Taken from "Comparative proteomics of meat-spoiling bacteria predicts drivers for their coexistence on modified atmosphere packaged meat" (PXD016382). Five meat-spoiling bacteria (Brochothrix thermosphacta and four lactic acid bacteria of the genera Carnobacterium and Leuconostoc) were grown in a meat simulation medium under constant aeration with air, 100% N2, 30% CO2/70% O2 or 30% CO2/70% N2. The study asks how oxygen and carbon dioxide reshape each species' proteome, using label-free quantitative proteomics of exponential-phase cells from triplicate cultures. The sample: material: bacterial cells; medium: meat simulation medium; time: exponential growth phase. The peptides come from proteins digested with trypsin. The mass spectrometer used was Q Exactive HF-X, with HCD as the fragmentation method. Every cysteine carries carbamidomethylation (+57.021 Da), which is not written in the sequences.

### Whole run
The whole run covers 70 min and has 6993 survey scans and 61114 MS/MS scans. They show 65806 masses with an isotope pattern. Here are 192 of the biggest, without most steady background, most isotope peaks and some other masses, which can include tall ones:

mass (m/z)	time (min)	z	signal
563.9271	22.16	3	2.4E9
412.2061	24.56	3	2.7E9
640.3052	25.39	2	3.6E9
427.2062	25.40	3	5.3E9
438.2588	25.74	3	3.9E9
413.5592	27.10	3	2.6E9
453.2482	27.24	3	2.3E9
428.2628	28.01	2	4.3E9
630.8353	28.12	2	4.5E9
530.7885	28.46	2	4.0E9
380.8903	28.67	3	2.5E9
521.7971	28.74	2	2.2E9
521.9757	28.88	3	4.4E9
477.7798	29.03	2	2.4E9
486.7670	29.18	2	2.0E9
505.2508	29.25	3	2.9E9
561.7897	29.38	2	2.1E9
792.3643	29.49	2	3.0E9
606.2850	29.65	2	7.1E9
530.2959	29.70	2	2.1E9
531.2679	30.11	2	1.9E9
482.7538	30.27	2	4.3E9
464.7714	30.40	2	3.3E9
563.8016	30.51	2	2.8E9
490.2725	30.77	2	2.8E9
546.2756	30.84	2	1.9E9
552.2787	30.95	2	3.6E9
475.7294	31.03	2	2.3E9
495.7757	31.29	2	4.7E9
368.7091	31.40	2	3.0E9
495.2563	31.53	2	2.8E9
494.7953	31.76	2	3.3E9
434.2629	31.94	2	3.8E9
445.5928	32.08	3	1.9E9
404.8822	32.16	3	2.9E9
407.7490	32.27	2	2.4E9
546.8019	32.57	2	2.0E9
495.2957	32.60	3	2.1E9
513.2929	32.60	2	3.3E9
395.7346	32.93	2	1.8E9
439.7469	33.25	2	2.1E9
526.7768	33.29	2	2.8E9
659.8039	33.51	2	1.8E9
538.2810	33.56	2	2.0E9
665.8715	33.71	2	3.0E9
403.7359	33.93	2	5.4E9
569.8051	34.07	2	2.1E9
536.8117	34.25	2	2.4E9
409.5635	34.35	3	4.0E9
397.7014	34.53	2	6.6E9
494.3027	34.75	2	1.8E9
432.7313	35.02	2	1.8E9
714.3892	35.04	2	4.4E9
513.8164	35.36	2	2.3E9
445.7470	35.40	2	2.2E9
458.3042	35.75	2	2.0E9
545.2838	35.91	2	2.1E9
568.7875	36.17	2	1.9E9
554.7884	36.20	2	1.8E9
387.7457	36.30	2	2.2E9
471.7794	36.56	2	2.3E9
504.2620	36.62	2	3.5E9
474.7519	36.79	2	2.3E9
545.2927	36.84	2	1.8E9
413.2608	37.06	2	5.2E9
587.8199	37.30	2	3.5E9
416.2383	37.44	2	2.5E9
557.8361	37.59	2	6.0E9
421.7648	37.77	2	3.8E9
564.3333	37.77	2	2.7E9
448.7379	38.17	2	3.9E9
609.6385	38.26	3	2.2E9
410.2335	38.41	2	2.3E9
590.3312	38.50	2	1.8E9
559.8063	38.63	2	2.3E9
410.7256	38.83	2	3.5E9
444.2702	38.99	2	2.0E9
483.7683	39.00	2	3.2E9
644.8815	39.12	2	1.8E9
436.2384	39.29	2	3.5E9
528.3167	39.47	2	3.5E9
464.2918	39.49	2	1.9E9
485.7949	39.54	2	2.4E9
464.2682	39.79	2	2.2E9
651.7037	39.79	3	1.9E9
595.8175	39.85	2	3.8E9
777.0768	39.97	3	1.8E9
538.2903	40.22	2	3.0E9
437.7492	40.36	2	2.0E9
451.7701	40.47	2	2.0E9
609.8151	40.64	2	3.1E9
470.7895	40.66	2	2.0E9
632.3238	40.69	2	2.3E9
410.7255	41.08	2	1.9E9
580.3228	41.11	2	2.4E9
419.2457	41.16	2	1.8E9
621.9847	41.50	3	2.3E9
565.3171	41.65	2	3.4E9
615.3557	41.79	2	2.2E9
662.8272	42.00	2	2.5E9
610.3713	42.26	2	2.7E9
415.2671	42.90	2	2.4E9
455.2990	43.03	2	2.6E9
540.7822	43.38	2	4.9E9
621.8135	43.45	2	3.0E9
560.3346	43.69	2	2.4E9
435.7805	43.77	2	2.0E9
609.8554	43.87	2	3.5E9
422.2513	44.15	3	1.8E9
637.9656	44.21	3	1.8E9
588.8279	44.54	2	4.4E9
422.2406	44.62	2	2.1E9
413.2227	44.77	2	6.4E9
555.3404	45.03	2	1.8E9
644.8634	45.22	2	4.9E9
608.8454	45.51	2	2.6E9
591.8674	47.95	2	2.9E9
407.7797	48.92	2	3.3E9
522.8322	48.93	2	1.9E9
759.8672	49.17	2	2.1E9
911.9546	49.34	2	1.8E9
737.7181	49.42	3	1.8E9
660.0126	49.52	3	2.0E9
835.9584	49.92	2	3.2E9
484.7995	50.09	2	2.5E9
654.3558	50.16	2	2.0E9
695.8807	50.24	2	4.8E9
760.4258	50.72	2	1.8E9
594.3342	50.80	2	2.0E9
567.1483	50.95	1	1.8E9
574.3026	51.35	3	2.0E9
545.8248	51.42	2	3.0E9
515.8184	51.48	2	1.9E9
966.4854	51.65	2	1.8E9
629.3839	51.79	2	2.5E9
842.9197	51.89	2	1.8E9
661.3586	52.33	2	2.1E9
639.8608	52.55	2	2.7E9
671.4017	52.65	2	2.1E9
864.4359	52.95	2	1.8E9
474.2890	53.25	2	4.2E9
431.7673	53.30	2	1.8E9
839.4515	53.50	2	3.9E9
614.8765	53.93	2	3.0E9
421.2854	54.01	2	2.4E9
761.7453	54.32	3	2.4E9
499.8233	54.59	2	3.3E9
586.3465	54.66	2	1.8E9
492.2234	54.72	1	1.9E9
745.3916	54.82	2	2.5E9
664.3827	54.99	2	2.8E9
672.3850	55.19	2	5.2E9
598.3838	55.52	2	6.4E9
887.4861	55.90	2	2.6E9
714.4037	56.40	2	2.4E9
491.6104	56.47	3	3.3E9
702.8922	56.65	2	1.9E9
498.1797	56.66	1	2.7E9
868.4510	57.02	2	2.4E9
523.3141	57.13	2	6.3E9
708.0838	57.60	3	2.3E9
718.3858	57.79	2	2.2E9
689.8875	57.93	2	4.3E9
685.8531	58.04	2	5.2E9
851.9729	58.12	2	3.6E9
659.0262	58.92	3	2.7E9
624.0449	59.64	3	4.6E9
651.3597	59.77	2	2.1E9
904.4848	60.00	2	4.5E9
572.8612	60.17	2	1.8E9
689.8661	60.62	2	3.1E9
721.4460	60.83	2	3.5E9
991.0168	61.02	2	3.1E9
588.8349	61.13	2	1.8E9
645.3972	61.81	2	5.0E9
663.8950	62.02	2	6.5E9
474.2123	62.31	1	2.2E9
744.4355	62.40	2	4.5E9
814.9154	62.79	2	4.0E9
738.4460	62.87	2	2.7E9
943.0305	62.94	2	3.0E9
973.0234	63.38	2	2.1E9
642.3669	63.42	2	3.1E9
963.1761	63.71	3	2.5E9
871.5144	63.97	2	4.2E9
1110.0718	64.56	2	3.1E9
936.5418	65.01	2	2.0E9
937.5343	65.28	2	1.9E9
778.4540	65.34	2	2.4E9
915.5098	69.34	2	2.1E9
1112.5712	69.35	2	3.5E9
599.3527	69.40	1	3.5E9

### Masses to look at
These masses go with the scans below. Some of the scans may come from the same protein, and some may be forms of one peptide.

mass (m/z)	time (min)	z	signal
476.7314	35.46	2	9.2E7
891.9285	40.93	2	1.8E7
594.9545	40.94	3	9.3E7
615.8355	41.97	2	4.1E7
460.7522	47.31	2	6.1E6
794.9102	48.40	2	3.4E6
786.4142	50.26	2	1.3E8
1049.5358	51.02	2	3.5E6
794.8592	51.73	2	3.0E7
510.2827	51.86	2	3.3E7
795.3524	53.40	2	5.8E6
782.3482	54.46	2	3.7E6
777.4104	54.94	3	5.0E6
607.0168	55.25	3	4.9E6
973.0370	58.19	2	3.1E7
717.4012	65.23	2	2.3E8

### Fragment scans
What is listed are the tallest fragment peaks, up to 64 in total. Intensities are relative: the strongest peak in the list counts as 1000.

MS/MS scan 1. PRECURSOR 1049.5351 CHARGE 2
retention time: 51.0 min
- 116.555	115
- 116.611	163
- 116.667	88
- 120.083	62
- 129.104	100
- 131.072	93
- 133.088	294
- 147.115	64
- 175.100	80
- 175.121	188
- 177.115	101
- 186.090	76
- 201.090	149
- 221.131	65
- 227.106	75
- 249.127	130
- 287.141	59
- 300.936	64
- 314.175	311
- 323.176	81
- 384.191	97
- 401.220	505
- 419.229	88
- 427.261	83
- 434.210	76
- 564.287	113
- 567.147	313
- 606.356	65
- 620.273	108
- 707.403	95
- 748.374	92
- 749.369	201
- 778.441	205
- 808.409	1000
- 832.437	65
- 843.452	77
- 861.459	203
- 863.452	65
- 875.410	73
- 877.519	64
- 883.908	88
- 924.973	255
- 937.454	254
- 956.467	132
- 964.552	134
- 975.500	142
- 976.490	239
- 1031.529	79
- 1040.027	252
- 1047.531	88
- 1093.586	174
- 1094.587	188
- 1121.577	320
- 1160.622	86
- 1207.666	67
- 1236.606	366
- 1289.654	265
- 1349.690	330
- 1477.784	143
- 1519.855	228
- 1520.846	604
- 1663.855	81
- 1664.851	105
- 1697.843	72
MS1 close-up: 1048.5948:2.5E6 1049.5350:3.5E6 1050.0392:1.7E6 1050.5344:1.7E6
Possible sequences:
1) FTGQGEKLDALEPFYPER as its M+1 isotope (99%)
Fragment matches: 120.083: Imm-F; 175.121: y1; 186.090: internal GQ; 221.131: a2; 227.106: internal EP; 249.127: b2; 287.141: y2-NH3; 314.175: internal ALE; 384.191: y3-NH3; 401.220: y3; 434.210: b4; 564.287: y4; 620.273: b6; 748.374: b7; 808.409: y6; 832.437: y14^2; 843.452: b8-H2O; 861.459: b8; 924.973: y16^2; 937.454: y7; 975.500: y17^2; 976.490: b9; 1040.027: p-H2O^2; 1047.531: b10; 1121.577: y9; 1236.606: y10; 1289.654: b12; 1349.690: y11; 1477.784: y12; 1663.855: y14; 1664.851: y14 13C

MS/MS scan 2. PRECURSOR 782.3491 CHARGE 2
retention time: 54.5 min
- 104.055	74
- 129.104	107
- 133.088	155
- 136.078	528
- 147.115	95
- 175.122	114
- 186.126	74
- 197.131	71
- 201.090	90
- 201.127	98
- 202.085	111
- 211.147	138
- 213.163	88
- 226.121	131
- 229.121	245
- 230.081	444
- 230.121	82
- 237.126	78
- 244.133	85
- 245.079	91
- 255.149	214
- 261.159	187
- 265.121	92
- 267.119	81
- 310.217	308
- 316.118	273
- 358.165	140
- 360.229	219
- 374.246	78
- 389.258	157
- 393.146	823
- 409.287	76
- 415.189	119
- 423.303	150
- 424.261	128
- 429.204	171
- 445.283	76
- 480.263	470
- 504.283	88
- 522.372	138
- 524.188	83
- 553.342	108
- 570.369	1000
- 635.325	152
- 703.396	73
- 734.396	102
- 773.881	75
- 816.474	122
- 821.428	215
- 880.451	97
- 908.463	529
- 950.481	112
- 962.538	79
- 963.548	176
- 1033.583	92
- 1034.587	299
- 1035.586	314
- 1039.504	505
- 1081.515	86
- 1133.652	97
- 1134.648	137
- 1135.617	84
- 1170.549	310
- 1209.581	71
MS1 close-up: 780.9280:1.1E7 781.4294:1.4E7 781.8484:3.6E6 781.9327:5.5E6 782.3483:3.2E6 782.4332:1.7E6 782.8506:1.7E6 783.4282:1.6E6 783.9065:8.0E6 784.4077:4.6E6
Possible sequences:
1) NDYMMSSVMDTIR as its M+1 isotope (99%)
Fragment matches: 104.055: Imm-M; 136.078: Imm-Y; 175.122: y1; 202.085: a2; 230.081: b2; 389.258: y3; 393.146: b3; 504.283: y4; 524.188: b4; 635.325: y5; 734.396: y6; 821.428: y7; 908.463: y8; 1039.504: y9; 1170.549: y10

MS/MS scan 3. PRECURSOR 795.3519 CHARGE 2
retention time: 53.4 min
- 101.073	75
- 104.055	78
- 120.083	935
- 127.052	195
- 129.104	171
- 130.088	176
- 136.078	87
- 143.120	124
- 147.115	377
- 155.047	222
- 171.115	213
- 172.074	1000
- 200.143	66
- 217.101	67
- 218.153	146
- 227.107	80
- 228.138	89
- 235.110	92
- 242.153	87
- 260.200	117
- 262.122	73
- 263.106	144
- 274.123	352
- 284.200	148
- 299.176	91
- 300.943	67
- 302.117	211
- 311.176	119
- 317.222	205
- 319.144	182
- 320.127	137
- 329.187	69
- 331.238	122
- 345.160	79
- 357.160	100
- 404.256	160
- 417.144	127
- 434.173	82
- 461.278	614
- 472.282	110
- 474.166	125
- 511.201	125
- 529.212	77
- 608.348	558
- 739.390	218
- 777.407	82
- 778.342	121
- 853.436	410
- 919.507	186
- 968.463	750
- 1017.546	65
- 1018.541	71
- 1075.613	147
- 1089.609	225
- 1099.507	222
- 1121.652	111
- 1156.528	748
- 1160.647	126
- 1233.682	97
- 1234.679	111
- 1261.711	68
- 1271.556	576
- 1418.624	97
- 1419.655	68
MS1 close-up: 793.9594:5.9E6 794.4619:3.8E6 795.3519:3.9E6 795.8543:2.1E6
Possible sequences:
1) GNFN[Deamidated]GMDNMFGSGIK (99%)
Fragment matches: 104.055: Imm-M; 120.083: Imm-F; 129.104: y1-H2O; 130.088: y1-NH3; 143.120: internal GI-CO; 147.115: y1; 155.047: b2-NH3; 171.115: internal GI; 172.074: b2; 235.110: internal FN[Deamidated]-CO; 260.200: y2; 262.122: internal NF; 263.106: internal FN[Deamidated]; 302.117: b3-NH3; 317.222: y3; 319.144: b3; 320.127: internal FN[Deamidated]G; 404.256: y4; 417.144: b4-NH3; 434.173: b4; 461.278: y5; 474.166: b5-NH3; 608.348: y6; 739.390: y7; 853.436: y8; 968.463: y9; 1099.507: y10; 1156.528: y11; 1271.556: y12; 1418.624: y13

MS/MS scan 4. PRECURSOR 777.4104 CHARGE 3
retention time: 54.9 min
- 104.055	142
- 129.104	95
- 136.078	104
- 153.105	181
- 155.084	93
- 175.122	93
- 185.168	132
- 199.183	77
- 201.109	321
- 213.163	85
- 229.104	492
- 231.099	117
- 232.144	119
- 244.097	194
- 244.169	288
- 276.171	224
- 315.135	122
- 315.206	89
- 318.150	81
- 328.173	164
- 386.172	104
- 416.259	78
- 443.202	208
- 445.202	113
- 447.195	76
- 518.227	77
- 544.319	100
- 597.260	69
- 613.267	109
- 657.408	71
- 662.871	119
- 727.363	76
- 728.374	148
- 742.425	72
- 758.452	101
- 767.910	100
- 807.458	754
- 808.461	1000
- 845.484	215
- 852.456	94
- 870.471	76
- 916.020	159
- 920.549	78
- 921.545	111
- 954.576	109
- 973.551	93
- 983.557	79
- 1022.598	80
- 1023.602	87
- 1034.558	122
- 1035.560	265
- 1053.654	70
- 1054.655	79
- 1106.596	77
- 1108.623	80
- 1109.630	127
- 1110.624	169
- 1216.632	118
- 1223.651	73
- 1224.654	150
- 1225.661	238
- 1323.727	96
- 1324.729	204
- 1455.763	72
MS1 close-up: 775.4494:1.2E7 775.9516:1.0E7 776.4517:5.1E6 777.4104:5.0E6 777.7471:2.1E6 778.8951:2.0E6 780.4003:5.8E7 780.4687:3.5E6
Possible sequences:
1) IVNEELTALMGGEQSTIQTAPK (90%)
Fragment matches: 104.055: Imm-M; 129.104: y1-H2O; 185.168: a2; 213.163: b2; 244.169: y2; 315.206: y3; 416.259: y4; 544.319: y5; 657.408: y6; 758.452: y7; 845.484: y8; 852.456: b8-H2O; 870.471: b8; 973.551: y9; 983.557: b9; 1216.632: y12

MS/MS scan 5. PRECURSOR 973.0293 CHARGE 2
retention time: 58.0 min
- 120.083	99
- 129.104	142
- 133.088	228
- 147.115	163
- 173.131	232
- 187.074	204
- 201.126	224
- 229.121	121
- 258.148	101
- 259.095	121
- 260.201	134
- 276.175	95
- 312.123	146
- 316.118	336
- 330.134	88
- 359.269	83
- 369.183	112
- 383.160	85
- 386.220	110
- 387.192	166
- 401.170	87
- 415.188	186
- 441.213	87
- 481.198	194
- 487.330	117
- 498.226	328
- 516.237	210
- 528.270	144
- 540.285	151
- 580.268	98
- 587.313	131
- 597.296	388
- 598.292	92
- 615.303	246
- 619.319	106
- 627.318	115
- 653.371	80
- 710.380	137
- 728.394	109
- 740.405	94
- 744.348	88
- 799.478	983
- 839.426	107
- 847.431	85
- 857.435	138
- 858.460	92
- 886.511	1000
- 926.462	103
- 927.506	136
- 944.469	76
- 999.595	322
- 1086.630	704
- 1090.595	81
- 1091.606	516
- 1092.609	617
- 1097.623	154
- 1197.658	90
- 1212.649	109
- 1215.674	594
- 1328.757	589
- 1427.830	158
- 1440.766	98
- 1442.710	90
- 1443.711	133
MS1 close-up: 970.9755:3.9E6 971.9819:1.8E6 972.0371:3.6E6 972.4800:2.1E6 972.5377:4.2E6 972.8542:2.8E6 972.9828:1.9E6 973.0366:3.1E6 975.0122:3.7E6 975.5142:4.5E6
Possible sequences:
1) SIGEEVLESLSPSQQVIK as its M+2 isotope (90%)
Fragment matches: 129.104: y1-H2O; 147.115: y1; 173.131: a2; 187.074: internal GE; 201.126: b2; 229.121: internal EV; 258.148: b3; 259.095: internal EE; 260.201: y2; 316.118: internal GEE; 359.269: y3; 369.183: b4-H2O; 387.192: b4; 415.188: internal GEEV; 441.213: internal PSQQ; 487.330: y4; 498.226: b5-H2O; 516.237: b5; 540.285: internal PSQQV; 587.313: a6; 597.296: b6-H2O; 615.303: b6; 653.371: internal PSQQVI; 710.380: b7-H2O; 728.394: b7; 799.478: y7; 839.426: b8-H2O; 857.435: b8; 886.511: y8; 926.462: b9-H2O; 944.469: b9; 999.595: y9; 1086.630: y10; 1197.658: y11-H2O; 1215.674: y11; 1328.757: y12; 1427.830: y13

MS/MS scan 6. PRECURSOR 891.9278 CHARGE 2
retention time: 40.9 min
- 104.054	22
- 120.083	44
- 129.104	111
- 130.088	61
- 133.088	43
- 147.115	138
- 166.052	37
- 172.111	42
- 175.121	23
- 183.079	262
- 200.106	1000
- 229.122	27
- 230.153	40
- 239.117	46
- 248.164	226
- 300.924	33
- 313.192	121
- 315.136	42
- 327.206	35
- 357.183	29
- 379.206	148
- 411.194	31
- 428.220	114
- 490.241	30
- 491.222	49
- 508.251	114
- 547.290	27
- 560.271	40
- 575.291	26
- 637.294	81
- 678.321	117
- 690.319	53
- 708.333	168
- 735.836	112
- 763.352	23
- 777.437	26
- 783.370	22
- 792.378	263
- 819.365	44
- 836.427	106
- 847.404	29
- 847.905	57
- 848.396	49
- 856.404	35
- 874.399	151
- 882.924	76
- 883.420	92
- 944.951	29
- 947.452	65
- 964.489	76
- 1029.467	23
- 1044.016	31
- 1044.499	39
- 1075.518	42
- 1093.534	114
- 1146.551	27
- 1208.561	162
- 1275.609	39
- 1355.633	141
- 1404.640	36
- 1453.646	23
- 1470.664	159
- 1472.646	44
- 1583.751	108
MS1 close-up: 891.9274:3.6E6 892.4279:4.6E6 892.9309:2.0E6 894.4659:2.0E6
Possible sequences:
1) AQLDFDEQKAEEMTK (99%)
Fragment matches: 104.054: Imm-M; 120.083: Imm-F; 129.104: y1-H2O; 130.088: y1-NH3; 147.115: y1; 172.111: a2; 183.079: b2-NH3; 200.106: b2; 229.122: internal LD; 230.153: y2-H2O; 248.164: y2; 313.192: b3; 357.183: internal QLD; 379.206: y3; 411.194: b4-NH3; 428.220: b4; 490.241: y4-H2O; 491.222: y4-NH3; 508.251: y4; 575.291: b5; 637.294: y5; 678.321: y11^2; 690.319: b6; 708.333: y6; 735.836: y12^2; 783.370: y13-H2O^2; 792.378: y13^2; 819.365: b7; 836.427: y7; 847.404: y14-H2O^2; 847.905: y14-H2O^2 13C; 856.404: y14^2; 882.924: p-H2O^2; 883.420: p-NH3^2; 964.489: y8; 1075.518: b9; 1093.534: y9; 1146.551: b10; 1208.561: y10; 1275.609: b11; 1355.633: y11; 1404.640: b12; 1453.646: y12-NH3; 1470.664: y12; 1583.751: y13

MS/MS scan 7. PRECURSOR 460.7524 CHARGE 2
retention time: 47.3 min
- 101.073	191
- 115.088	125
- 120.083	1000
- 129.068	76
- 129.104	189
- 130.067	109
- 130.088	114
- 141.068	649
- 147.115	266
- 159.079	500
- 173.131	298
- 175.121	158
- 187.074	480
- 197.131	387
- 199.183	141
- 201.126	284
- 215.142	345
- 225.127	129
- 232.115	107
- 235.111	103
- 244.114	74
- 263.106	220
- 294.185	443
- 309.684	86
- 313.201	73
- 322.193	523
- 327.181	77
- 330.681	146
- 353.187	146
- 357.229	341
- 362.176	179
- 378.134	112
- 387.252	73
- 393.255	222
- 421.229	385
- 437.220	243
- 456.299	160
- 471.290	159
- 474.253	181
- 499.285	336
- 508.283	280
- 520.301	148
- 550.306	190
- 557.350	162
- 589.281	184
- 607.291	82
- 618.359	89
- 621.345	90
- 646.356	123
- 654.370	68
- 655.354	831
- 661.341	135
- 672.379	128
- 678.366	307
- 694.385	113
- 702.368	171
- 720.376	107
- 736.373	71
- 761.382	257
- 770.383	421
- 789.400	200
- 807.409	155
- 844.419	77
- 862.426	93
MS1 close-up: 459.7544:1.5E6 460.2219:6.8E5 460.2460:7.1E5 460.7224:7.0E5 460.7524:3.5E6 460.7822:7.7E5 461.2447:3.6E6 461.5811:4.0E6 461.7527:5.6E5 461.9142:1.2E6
Possible sequences:
1) EIQLDFR (98%)
Fragment matches: 101.073: Imm-Q; 120.083: Imm-F; 175.121: y1; 215.142: a2; 225.127: b2-H2O; 322.193: y2; 330.681: y5-H2O^2; 353.187: b3-H2O; 437.220: y3; 550.306: y4; 661.341: y5-NH3; 678.366: y5
Probably mixed in: RVGWFDTVVM[Oxidation]R (3+), giving 313.201: b3; 421.229: y3; 499.285: b4; 520.301: y4; 621.345: y5; 646.356: b5; 736.373: y6; 761.382: b6

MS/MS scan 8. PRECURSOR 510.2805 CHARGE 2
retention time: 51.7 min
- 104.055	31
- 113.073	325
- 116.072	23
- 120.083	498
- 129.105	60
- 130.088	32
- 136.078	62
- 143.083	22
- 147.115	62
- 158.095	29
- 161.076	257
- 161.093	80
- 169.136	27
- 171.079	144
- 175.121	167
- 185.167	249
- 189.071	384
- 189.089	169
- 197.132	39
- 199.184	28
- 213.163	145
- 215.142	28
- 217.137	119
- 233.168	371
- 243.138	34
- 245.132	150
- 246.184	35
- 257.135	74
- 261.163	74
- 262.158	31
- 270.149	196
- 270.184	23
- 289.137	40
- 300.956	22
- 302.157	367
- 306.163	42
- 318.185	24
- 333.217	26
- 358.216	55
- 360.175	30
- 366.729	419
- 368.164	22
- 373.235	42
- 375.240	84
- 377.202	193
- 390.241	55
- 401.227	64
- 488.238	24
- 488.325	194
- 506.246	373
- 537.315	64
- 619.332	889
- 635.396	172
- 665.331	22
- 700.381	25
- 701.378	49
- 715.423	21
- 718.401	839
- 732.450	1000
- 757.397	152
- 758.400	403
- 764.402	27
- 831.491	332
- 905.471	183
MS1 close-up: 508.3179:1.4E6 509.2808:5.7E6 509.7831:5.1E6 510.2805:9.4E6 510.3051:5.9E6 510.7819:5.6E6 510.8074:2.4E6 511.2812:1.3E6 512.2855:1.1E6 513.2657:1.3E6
Possible sequences:
1) GMIVLEAMR (99%)
Fragment matches: 104.055: Imm-M; 158.095: y1-NH3; 161.076: a2; 175.121: y1; 185.167: internal IV-CO; 189.071: b2; 213.163: internal IV; 215.142: internal LE-CO; 243.138: internal LE; 289.137: y2-NH3; 302.157: b3; 306.163: y2; 360.175: y3-NH3; 377.202: y3; 401.227: b4; 488.238: y4-H2O; 506.246: y4; 619.332: y5; 701.378: y6-NH3; 718.401: y6; 831.491: y7
Probably mixed in: LFGYFGSVK (2+), giving 147.115: y1; 246.184: y2; 261.163: b2; 318.185: b3; 333.217: y3; 390.241: y4; 700.381: y6; 757.397: y7

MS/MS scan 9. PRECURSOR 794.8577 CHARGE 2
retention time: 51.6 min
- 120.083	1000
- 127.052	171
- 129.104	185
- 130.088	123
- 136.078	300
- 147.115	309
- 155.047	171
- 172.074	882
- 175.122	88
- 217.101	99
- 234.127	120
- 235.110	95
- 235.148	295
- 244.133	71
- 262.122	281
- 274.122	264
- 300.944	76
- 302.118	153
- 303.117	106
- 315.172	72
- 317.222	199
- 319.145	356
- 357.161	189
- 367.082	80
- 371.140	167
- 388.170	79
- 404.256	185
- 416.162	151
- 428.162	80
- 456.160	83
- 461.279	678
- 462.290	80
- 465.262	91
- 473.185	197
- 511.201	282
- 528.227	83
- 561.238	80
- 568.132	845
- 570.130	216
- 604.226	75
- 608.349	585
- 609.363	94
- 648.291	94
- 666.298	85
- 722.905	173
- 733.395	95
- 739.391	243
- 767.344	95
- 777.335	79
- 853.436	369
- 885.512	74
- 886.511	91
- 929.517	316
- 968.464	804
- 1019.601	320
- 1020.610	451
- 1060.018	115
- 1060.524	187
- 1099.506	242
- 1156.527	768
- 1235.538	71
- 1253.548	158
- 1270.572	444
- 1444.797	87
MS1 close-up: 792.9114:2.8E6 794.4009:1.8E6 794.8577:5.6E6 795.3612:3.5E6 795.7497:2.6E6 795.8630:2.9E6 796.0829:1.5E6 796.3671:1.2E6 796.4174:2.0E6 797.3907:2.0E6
Relative to scan 3, the neutral mass is about 0.99 Da lighter. The peaks in common include scan 3's y4, y5, y6, y7, y8, y9, y10 and y11. Moved by the same mass: that scan's y12 to 1270.572.
Possible sequences:
1) GNFNGMDNMFGSGIK (99%)
Fragment matches: 120.083: Imm-F; 129.104: y1-H2O; 130.088: y1-NH3; 147.115: y1; 155.047: b2-NH3; 172.074: b2; 234.127: internal NF-CO; 262.122: internal NF; 302.118: b3-NH3; 303.117: internal NGM; 315.172: internal GSGI; 317.222: y3; 319.145: b3; 404.256: y4; 416.162: b4-NH3; 461.279: y5; 473.185: b5-NH3; 604.226: b6-NH3; 608.349: y6; 739.391: y7; 853.436: y8; 968.464: y9; 1099.506: y10; 1156.527: y11; 1253.548: y12-NH3; 1270.572: y12

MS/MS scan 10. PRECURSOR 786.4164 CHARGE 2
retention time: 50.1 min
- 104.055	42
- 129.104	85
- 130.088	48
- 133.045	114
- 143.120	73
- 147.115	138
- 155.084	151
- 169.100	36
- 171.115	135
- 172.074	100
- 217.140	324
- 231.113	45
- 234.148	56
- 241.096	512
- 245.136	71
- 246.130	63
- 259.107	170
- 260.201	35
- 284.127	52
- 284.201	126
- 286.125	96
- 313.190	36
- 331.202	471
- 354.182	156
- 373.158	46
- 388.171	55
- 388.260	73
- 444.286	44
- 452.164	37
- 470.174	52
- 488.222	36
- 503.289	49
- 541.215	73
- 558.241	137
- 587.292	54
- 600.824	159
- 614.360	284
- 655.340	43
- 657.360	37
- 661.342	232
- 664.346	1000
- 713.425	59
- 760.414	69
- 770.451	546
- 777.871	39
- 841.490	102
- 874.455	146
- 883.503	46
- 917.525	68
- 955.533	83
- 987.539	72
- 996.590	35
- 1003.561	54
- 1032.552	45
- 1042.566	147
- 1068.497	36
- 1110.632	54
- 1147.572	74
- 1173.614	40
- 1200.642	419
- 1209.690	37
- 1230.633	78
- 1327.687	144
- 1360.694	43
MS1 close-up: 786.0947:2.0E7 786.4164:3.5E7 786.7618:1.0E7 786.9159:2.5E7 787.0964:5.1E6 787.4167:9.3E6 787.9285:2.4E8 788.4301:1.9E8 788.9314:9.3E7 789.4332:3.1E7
Possible sequences:
1) MIPGMSNAPGLDQIK (90%)
Fragment matches: 104.055: Imm-M; 129.104: y1-H2O; 130.088: y1-NH3; 147.115: y1; 217.140: a2; 245.136: b2; 260.201: y2; 286.125: internal PGM; 373.158: internal PGMS; 388.260: y3; 503.289: y4; 558.241: internal PGMSNA; 655.340: y13-H2O^2; 664.346: y13^2; 770.451: y7; 841.490: y8; 955.533: y9; 1042.566: y10; 1173.614: y11; 1230.633: y12; 1327.687: y13
Probably mixed in: VAIVEKENIGGVCLNVGCIPSK (3+), giving 171.115: b2; 234.148: y2; 284.201: b3; 331.202: y3; 444.286: y4; 661.342: y6; 760.414: y7; 874.455: y8; 883.503: b8; 987.539: y9; 996.590: b9; 1110.632: b11; 1147.572: y10; 1360.694: y13

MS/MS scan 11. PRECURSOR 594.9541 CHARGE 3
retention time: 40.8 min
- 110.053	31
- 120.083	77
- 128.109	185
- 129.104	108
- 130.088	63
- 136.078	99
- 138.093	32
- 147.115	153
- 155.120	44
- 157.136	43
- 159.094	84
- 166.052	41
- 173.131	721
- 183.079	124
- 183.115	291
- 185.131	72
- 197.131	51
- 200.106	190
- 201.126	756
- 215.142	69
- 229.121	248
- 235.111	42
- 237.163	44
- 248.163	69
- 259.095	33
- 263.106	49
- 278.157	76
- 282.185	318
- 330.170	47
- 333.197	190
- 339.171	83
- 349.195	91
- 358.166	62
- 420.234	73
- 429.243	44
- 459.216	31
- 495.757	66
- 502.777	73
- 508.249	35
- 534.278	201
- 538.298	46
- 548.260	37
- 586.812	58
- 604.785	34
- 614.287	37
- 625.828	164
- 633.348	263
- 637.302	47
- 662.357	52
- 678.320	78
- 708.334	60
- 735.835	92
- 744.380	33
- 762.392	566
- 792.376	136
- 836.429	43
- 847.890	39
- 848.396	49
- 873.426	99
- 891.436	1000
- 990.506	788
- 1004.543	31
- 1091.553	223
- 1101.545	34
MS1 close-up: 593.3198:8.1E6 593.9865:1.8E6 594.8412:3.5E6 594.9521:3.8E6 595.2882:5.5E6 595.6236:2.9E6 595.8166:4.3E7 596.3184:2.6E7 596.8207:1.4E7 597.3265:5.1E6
Same neutral mass as scan 6, in a different charge state and at about the same time. Shared peaks include that scan's y1, y2, y4, y6, y7, y11^2, y12^2 and y13^2.
Possible sequences:
1) AQLDFDEQKAEEMTK (90%)
Fragment matches: 120.083: Imm-F; 129.104: y1-H2O; 130.088: y1-NH3; 147.115: y1; 183.079: b2-NH3; 200.106: b2; 248.163: y2; 508.249: y4; 604.785: y10^2; 678.320: y11^2; 708.334: y6; 735.835: y12^2; 792.376: y13^2; 836.429: y7; 847.890: y14-NH3^2; 848.396: y14-NH3^2 13C
Probably mixed in: VTVEEVNAAMK (2+), giving 201.126: b2; 278.157: y2; 349.195: y3; 420.234: y4; 429.243: b4; 534.278: y5; 633.348: y6; 762.392: y7; 891.436: y8; 990.506: y9; 1091.553: y10

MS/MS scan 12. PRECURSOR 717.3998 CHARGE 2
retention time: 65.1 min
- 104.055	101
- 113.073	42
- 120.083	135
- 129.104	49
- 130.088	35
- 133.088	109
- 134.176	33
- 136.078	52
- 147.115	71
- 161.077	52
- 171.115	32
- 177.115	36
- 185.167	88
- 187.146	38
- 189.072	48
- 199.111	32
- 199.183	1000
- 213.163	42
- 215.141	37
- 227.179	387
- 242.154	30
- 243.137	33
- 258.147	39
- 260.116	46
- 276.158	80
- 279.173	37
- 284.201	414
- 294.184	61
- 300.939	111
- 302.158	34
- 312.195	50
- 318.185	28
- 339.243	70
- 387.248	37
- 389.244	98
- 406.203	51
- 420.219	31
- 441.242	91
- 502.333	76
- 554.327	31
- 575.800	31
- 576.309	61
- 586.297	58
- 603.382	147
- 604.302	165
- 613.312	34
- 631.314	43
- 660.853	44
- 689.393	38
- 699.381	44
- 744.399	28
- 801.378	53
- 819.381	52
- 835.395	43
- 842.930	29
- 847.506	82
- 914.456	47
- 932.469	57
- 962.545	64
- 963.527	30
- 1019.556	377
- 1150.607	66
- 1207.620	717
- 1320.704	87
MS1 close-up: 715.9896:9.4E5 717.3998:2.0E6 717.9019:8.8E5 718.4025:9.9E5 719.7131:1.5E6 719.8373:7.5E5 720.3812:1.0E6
Possible sequences:
1) ILGMGDMLTLIEK (99%)
Fragment matches: 104.055: Imm-M; 129.104: y1-H2O; 130.088: y1-NH3; 147.115: y1; 161.077: internal GM-CO; 171.115: internal LG; 187.146: internal LT-CO; 189.072: internal GM; 199.183: a2; 215.141: internal LT; 227.179: b2; 243.137: internal IE; 258.147: y2-H2O; 276.158: y2; 284.201: b3; 302.158: internal LGM; 389.244: y3; 502.333: y4; 575.800: y10^2; 603.382: y5; 660.853: y12^2; 847.506: y7; 914.456: b9-H2O; 932.469: b9; 962.545: y8; 1019.556: y9; 1150.607: y10; 1207.620: y11; 1320.704: y12

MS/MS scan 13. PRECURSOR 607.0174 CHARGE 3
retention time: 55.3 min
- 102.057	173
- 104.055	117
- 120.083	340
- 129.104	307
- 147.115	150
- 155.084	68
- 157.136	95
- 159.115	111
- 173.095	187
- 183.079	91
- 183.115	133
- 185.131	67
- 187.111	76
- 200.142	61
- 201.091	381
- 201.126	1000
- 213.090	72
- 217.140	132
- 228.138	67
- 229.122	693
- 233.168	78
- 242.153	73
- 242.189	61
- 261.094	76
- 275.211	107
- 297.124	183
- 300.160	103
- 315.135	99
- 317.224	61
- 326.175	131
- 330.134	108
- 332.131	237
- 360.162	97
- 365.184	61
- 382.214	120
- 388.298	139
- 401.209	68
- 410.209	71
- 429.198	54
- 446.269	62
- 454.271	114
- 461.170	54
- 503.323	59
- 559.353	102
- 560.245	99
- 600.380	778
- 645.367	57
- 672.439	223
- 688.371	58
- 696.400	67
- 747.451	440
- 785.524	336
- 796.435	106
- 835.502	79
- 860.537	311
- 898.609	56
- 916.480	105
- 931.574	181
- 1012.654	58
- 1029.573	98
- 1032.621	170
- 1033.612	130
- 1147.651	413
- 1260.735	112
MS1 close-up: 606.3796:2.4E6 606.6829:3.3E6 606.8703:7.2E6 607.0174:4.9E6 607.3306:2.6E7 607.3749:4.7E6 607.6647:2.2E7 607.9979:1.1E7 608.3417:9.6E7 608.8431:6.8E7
Possible sequences: no confident match

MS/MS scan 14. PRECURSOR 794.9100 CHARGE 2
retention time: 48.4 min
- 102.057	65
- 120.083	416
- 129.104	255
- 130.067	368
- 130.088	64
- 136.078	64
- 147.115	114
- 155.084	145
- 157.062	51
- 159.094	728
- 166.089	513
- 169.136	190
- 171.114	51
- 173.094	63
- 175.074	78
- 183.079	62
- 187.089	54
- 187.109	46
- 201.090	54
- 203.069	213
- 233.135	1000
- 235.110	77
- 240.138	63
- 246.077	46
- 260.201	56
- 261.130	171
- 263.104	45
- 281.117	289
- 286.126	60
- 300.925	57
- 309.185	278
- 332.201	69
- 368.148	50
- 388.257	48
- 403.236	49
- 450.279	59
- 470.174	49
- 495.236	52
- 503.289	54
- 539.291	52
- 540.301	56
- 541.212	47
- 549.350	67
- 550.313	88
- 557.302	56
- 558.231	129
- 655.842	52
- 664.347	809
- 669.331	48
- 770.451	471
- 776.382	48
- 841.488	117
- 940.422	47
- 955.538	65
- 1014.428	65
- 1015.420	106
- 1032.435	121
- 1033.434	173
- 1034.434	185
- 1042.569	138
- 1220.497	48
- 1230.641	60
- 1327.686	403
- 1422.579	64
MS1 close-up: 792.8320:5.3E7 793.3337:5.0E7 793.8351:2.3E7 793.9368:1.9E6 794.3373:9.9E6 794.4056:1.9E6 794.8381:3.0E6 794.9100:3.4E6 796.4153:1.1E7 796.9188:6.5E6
Possible sequences:
1) M[Oxidation]IPGMSNAPGLDQIK as its M+1 isotope (99%)
Fragment matches: 129.104: y1-H2O; 130.088: y1-NH3; 147.115: y1; 233.135: a2; 260.201: y2; 261.130: b2; 286.126: internal PGM; 388.257: y3; 503.289: y4; 664.347: y13^2; 770.451: y7; 841.488: y8; 955.538: y9; 1042.569: y10; 1230.641: y12; 1327.686: y13

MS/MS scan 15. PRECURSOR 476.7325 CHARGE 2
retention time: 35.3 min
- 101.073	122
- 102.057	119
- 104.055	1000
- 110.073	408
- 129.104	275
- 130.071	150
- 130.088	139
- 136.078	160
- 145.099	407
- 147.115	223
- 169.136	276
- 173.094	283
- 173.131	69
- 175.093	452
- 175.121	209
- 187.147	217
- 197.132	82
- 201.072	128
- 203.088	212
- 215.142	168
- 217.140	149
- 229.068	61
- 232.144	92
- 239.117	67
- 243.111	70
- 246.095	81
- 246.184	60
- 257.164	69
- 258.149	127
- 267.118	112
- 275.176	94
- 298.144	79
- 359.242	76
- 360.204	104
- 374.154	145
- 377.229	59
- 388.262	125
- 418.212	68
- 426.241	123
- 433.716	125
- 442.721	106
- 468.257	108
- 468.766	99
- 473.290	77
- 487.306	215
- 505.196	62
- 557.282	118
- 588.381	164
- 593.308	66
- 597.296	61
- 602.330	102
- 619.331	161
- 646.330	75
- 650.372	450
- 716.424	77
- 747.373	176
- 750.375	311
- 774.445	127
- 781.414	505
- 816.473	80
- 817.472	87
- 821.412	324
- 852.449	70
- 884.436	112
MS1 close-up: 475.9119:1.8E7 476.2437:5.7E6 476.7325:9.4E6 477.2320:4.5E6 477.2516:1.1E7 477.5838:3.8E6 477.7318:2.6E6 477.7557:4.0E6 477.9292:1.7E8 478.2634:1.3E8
Possible sequences:
1) MAMNQMVK (99%)
Fragment matches: 101.073: Imm-Q; 104.055: Imm-M; 129.104: y1-H2O; 130.088: y1-NH3; 147.115: y1; 175.093: a2; 203.088: b2; 246.184: y2; 360.204: y3-NH3; 374.154: internal MNQ; 377.229: y3; 505.196: internal MNQM; 619.331: y5; 750.375: y6; 821.412: y7

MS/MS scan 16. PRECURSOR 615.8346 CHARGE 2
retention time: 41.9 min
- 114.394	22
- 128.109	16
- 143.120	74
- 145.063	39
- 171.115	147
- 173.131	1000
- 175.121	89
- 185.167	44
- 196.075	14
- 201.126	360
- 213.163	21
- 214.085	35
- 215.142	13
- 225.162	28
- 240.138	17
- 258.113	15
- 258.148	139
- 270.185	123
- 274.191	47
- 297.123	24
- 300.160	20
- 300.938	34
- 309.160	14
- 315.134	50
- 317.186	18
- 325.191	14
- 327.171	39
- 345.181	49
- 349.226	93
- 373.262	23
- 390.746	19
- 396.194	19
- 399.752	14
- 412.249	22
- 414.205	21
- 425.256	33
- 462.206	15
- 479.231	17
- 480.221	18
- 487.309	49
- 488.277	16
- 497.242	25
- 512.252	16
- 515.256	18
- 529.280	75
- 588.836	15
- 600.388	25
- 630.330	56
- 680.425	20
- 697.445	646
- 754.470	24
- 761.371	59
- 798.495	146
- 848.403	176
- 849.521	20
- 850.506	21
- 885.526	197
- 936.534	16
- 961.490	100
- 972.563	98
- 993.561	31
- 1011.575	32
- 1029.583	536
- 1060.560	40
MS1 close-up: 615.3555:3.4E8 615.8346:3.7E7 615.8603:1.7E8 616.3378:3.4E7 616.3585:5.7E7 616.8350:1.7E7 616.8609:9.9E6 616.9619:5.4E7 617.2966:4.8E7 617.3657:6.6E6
Possible sequences:
1) AVVLSMTPQER (90%)
Fragment matches: 143.120: a2; 171.115: b2; 175.121: y1; 270.185: b3; 512.252: y4-NH3; 529.280: y4; 630.330: y5; 761.371: y6; 848.403: y7; 961.490: y8; 1060.560: y9
Probably mixed in: SLGSSTPINVVR (2+), giving 201.126: b2; 258.148: b3; 274.191: y2; 345.181: b4; 373.262: y3; 487.309: y4; 600.388: y5; 697.445: y6; 798.495: y7; 885.526: y8; 972.563: y9; 1029.583: y10

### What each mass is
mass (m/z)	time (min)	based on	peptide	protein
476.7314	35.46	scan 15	MAMNQMVK	ffh
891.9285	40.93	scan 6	AQLDFDEQKAEEMTK	ffh
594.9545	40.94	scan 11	AQLDFDEQKAEEMTK	ffh
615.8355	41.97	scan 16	AVVLSMTPQER	ffh
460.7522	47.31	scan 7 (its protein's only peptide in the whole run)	EIQLDFR	HTH gntR-type domain-containing protein (A0A7Z8D2S1) (rests on one peptide)
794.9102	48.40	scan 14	M[Oxidation]IPGMSNAPGLDQIK as its M+1 isotope	ffh
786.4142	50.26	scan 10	MIPGMSNAPGLDQIK	ffh
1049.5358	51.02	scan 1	FTGQGEKLDALEPFYPER as its M+1 isotope	ffh
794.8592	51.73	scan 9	GNFNGMDNMFGSGIK	ffh
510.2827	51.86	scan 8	GMIVLEAMR	dbpA
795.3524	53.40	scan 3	GNFN[Deamidated]GMDNMFGSGIK	ffh
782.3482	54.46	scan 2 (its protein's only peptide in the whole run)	NDYMMSSVMDTIR as its M+1 isotope	HTH gntR-type domain-containing protein (A0A7Z8D2S1) (rests on one peptide)
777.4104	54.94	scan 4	IVNEELTALMGGEQSTIQTAPK	ffh
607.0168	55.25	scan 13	unknown	-
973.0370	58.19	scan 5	SIGEEVLESLSPSQQVIK as its M+2 isotope	ffh
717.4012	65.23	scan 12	ILGMGDMLTLIEK	ffh

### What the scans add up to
- Scans 1, 3, 4, 5, 6, 9, 10, 11, 12, 14, 15 and 16: 9 peptides of Signal recognition particle protein (ffh, A0A2R8A0P3). These scans cover residues 60-99, 273-290, 295-322, 353-367, 378-388, 433-447 and 453-460 of its 472 residues.
- Scans 2 and 7: 2 peptides of HTH gntR-type domain-containing protein (CKN69_01710, A0A7Z8D2S1). These scans cover residues 101-107 and 145-157 of its 215 residues.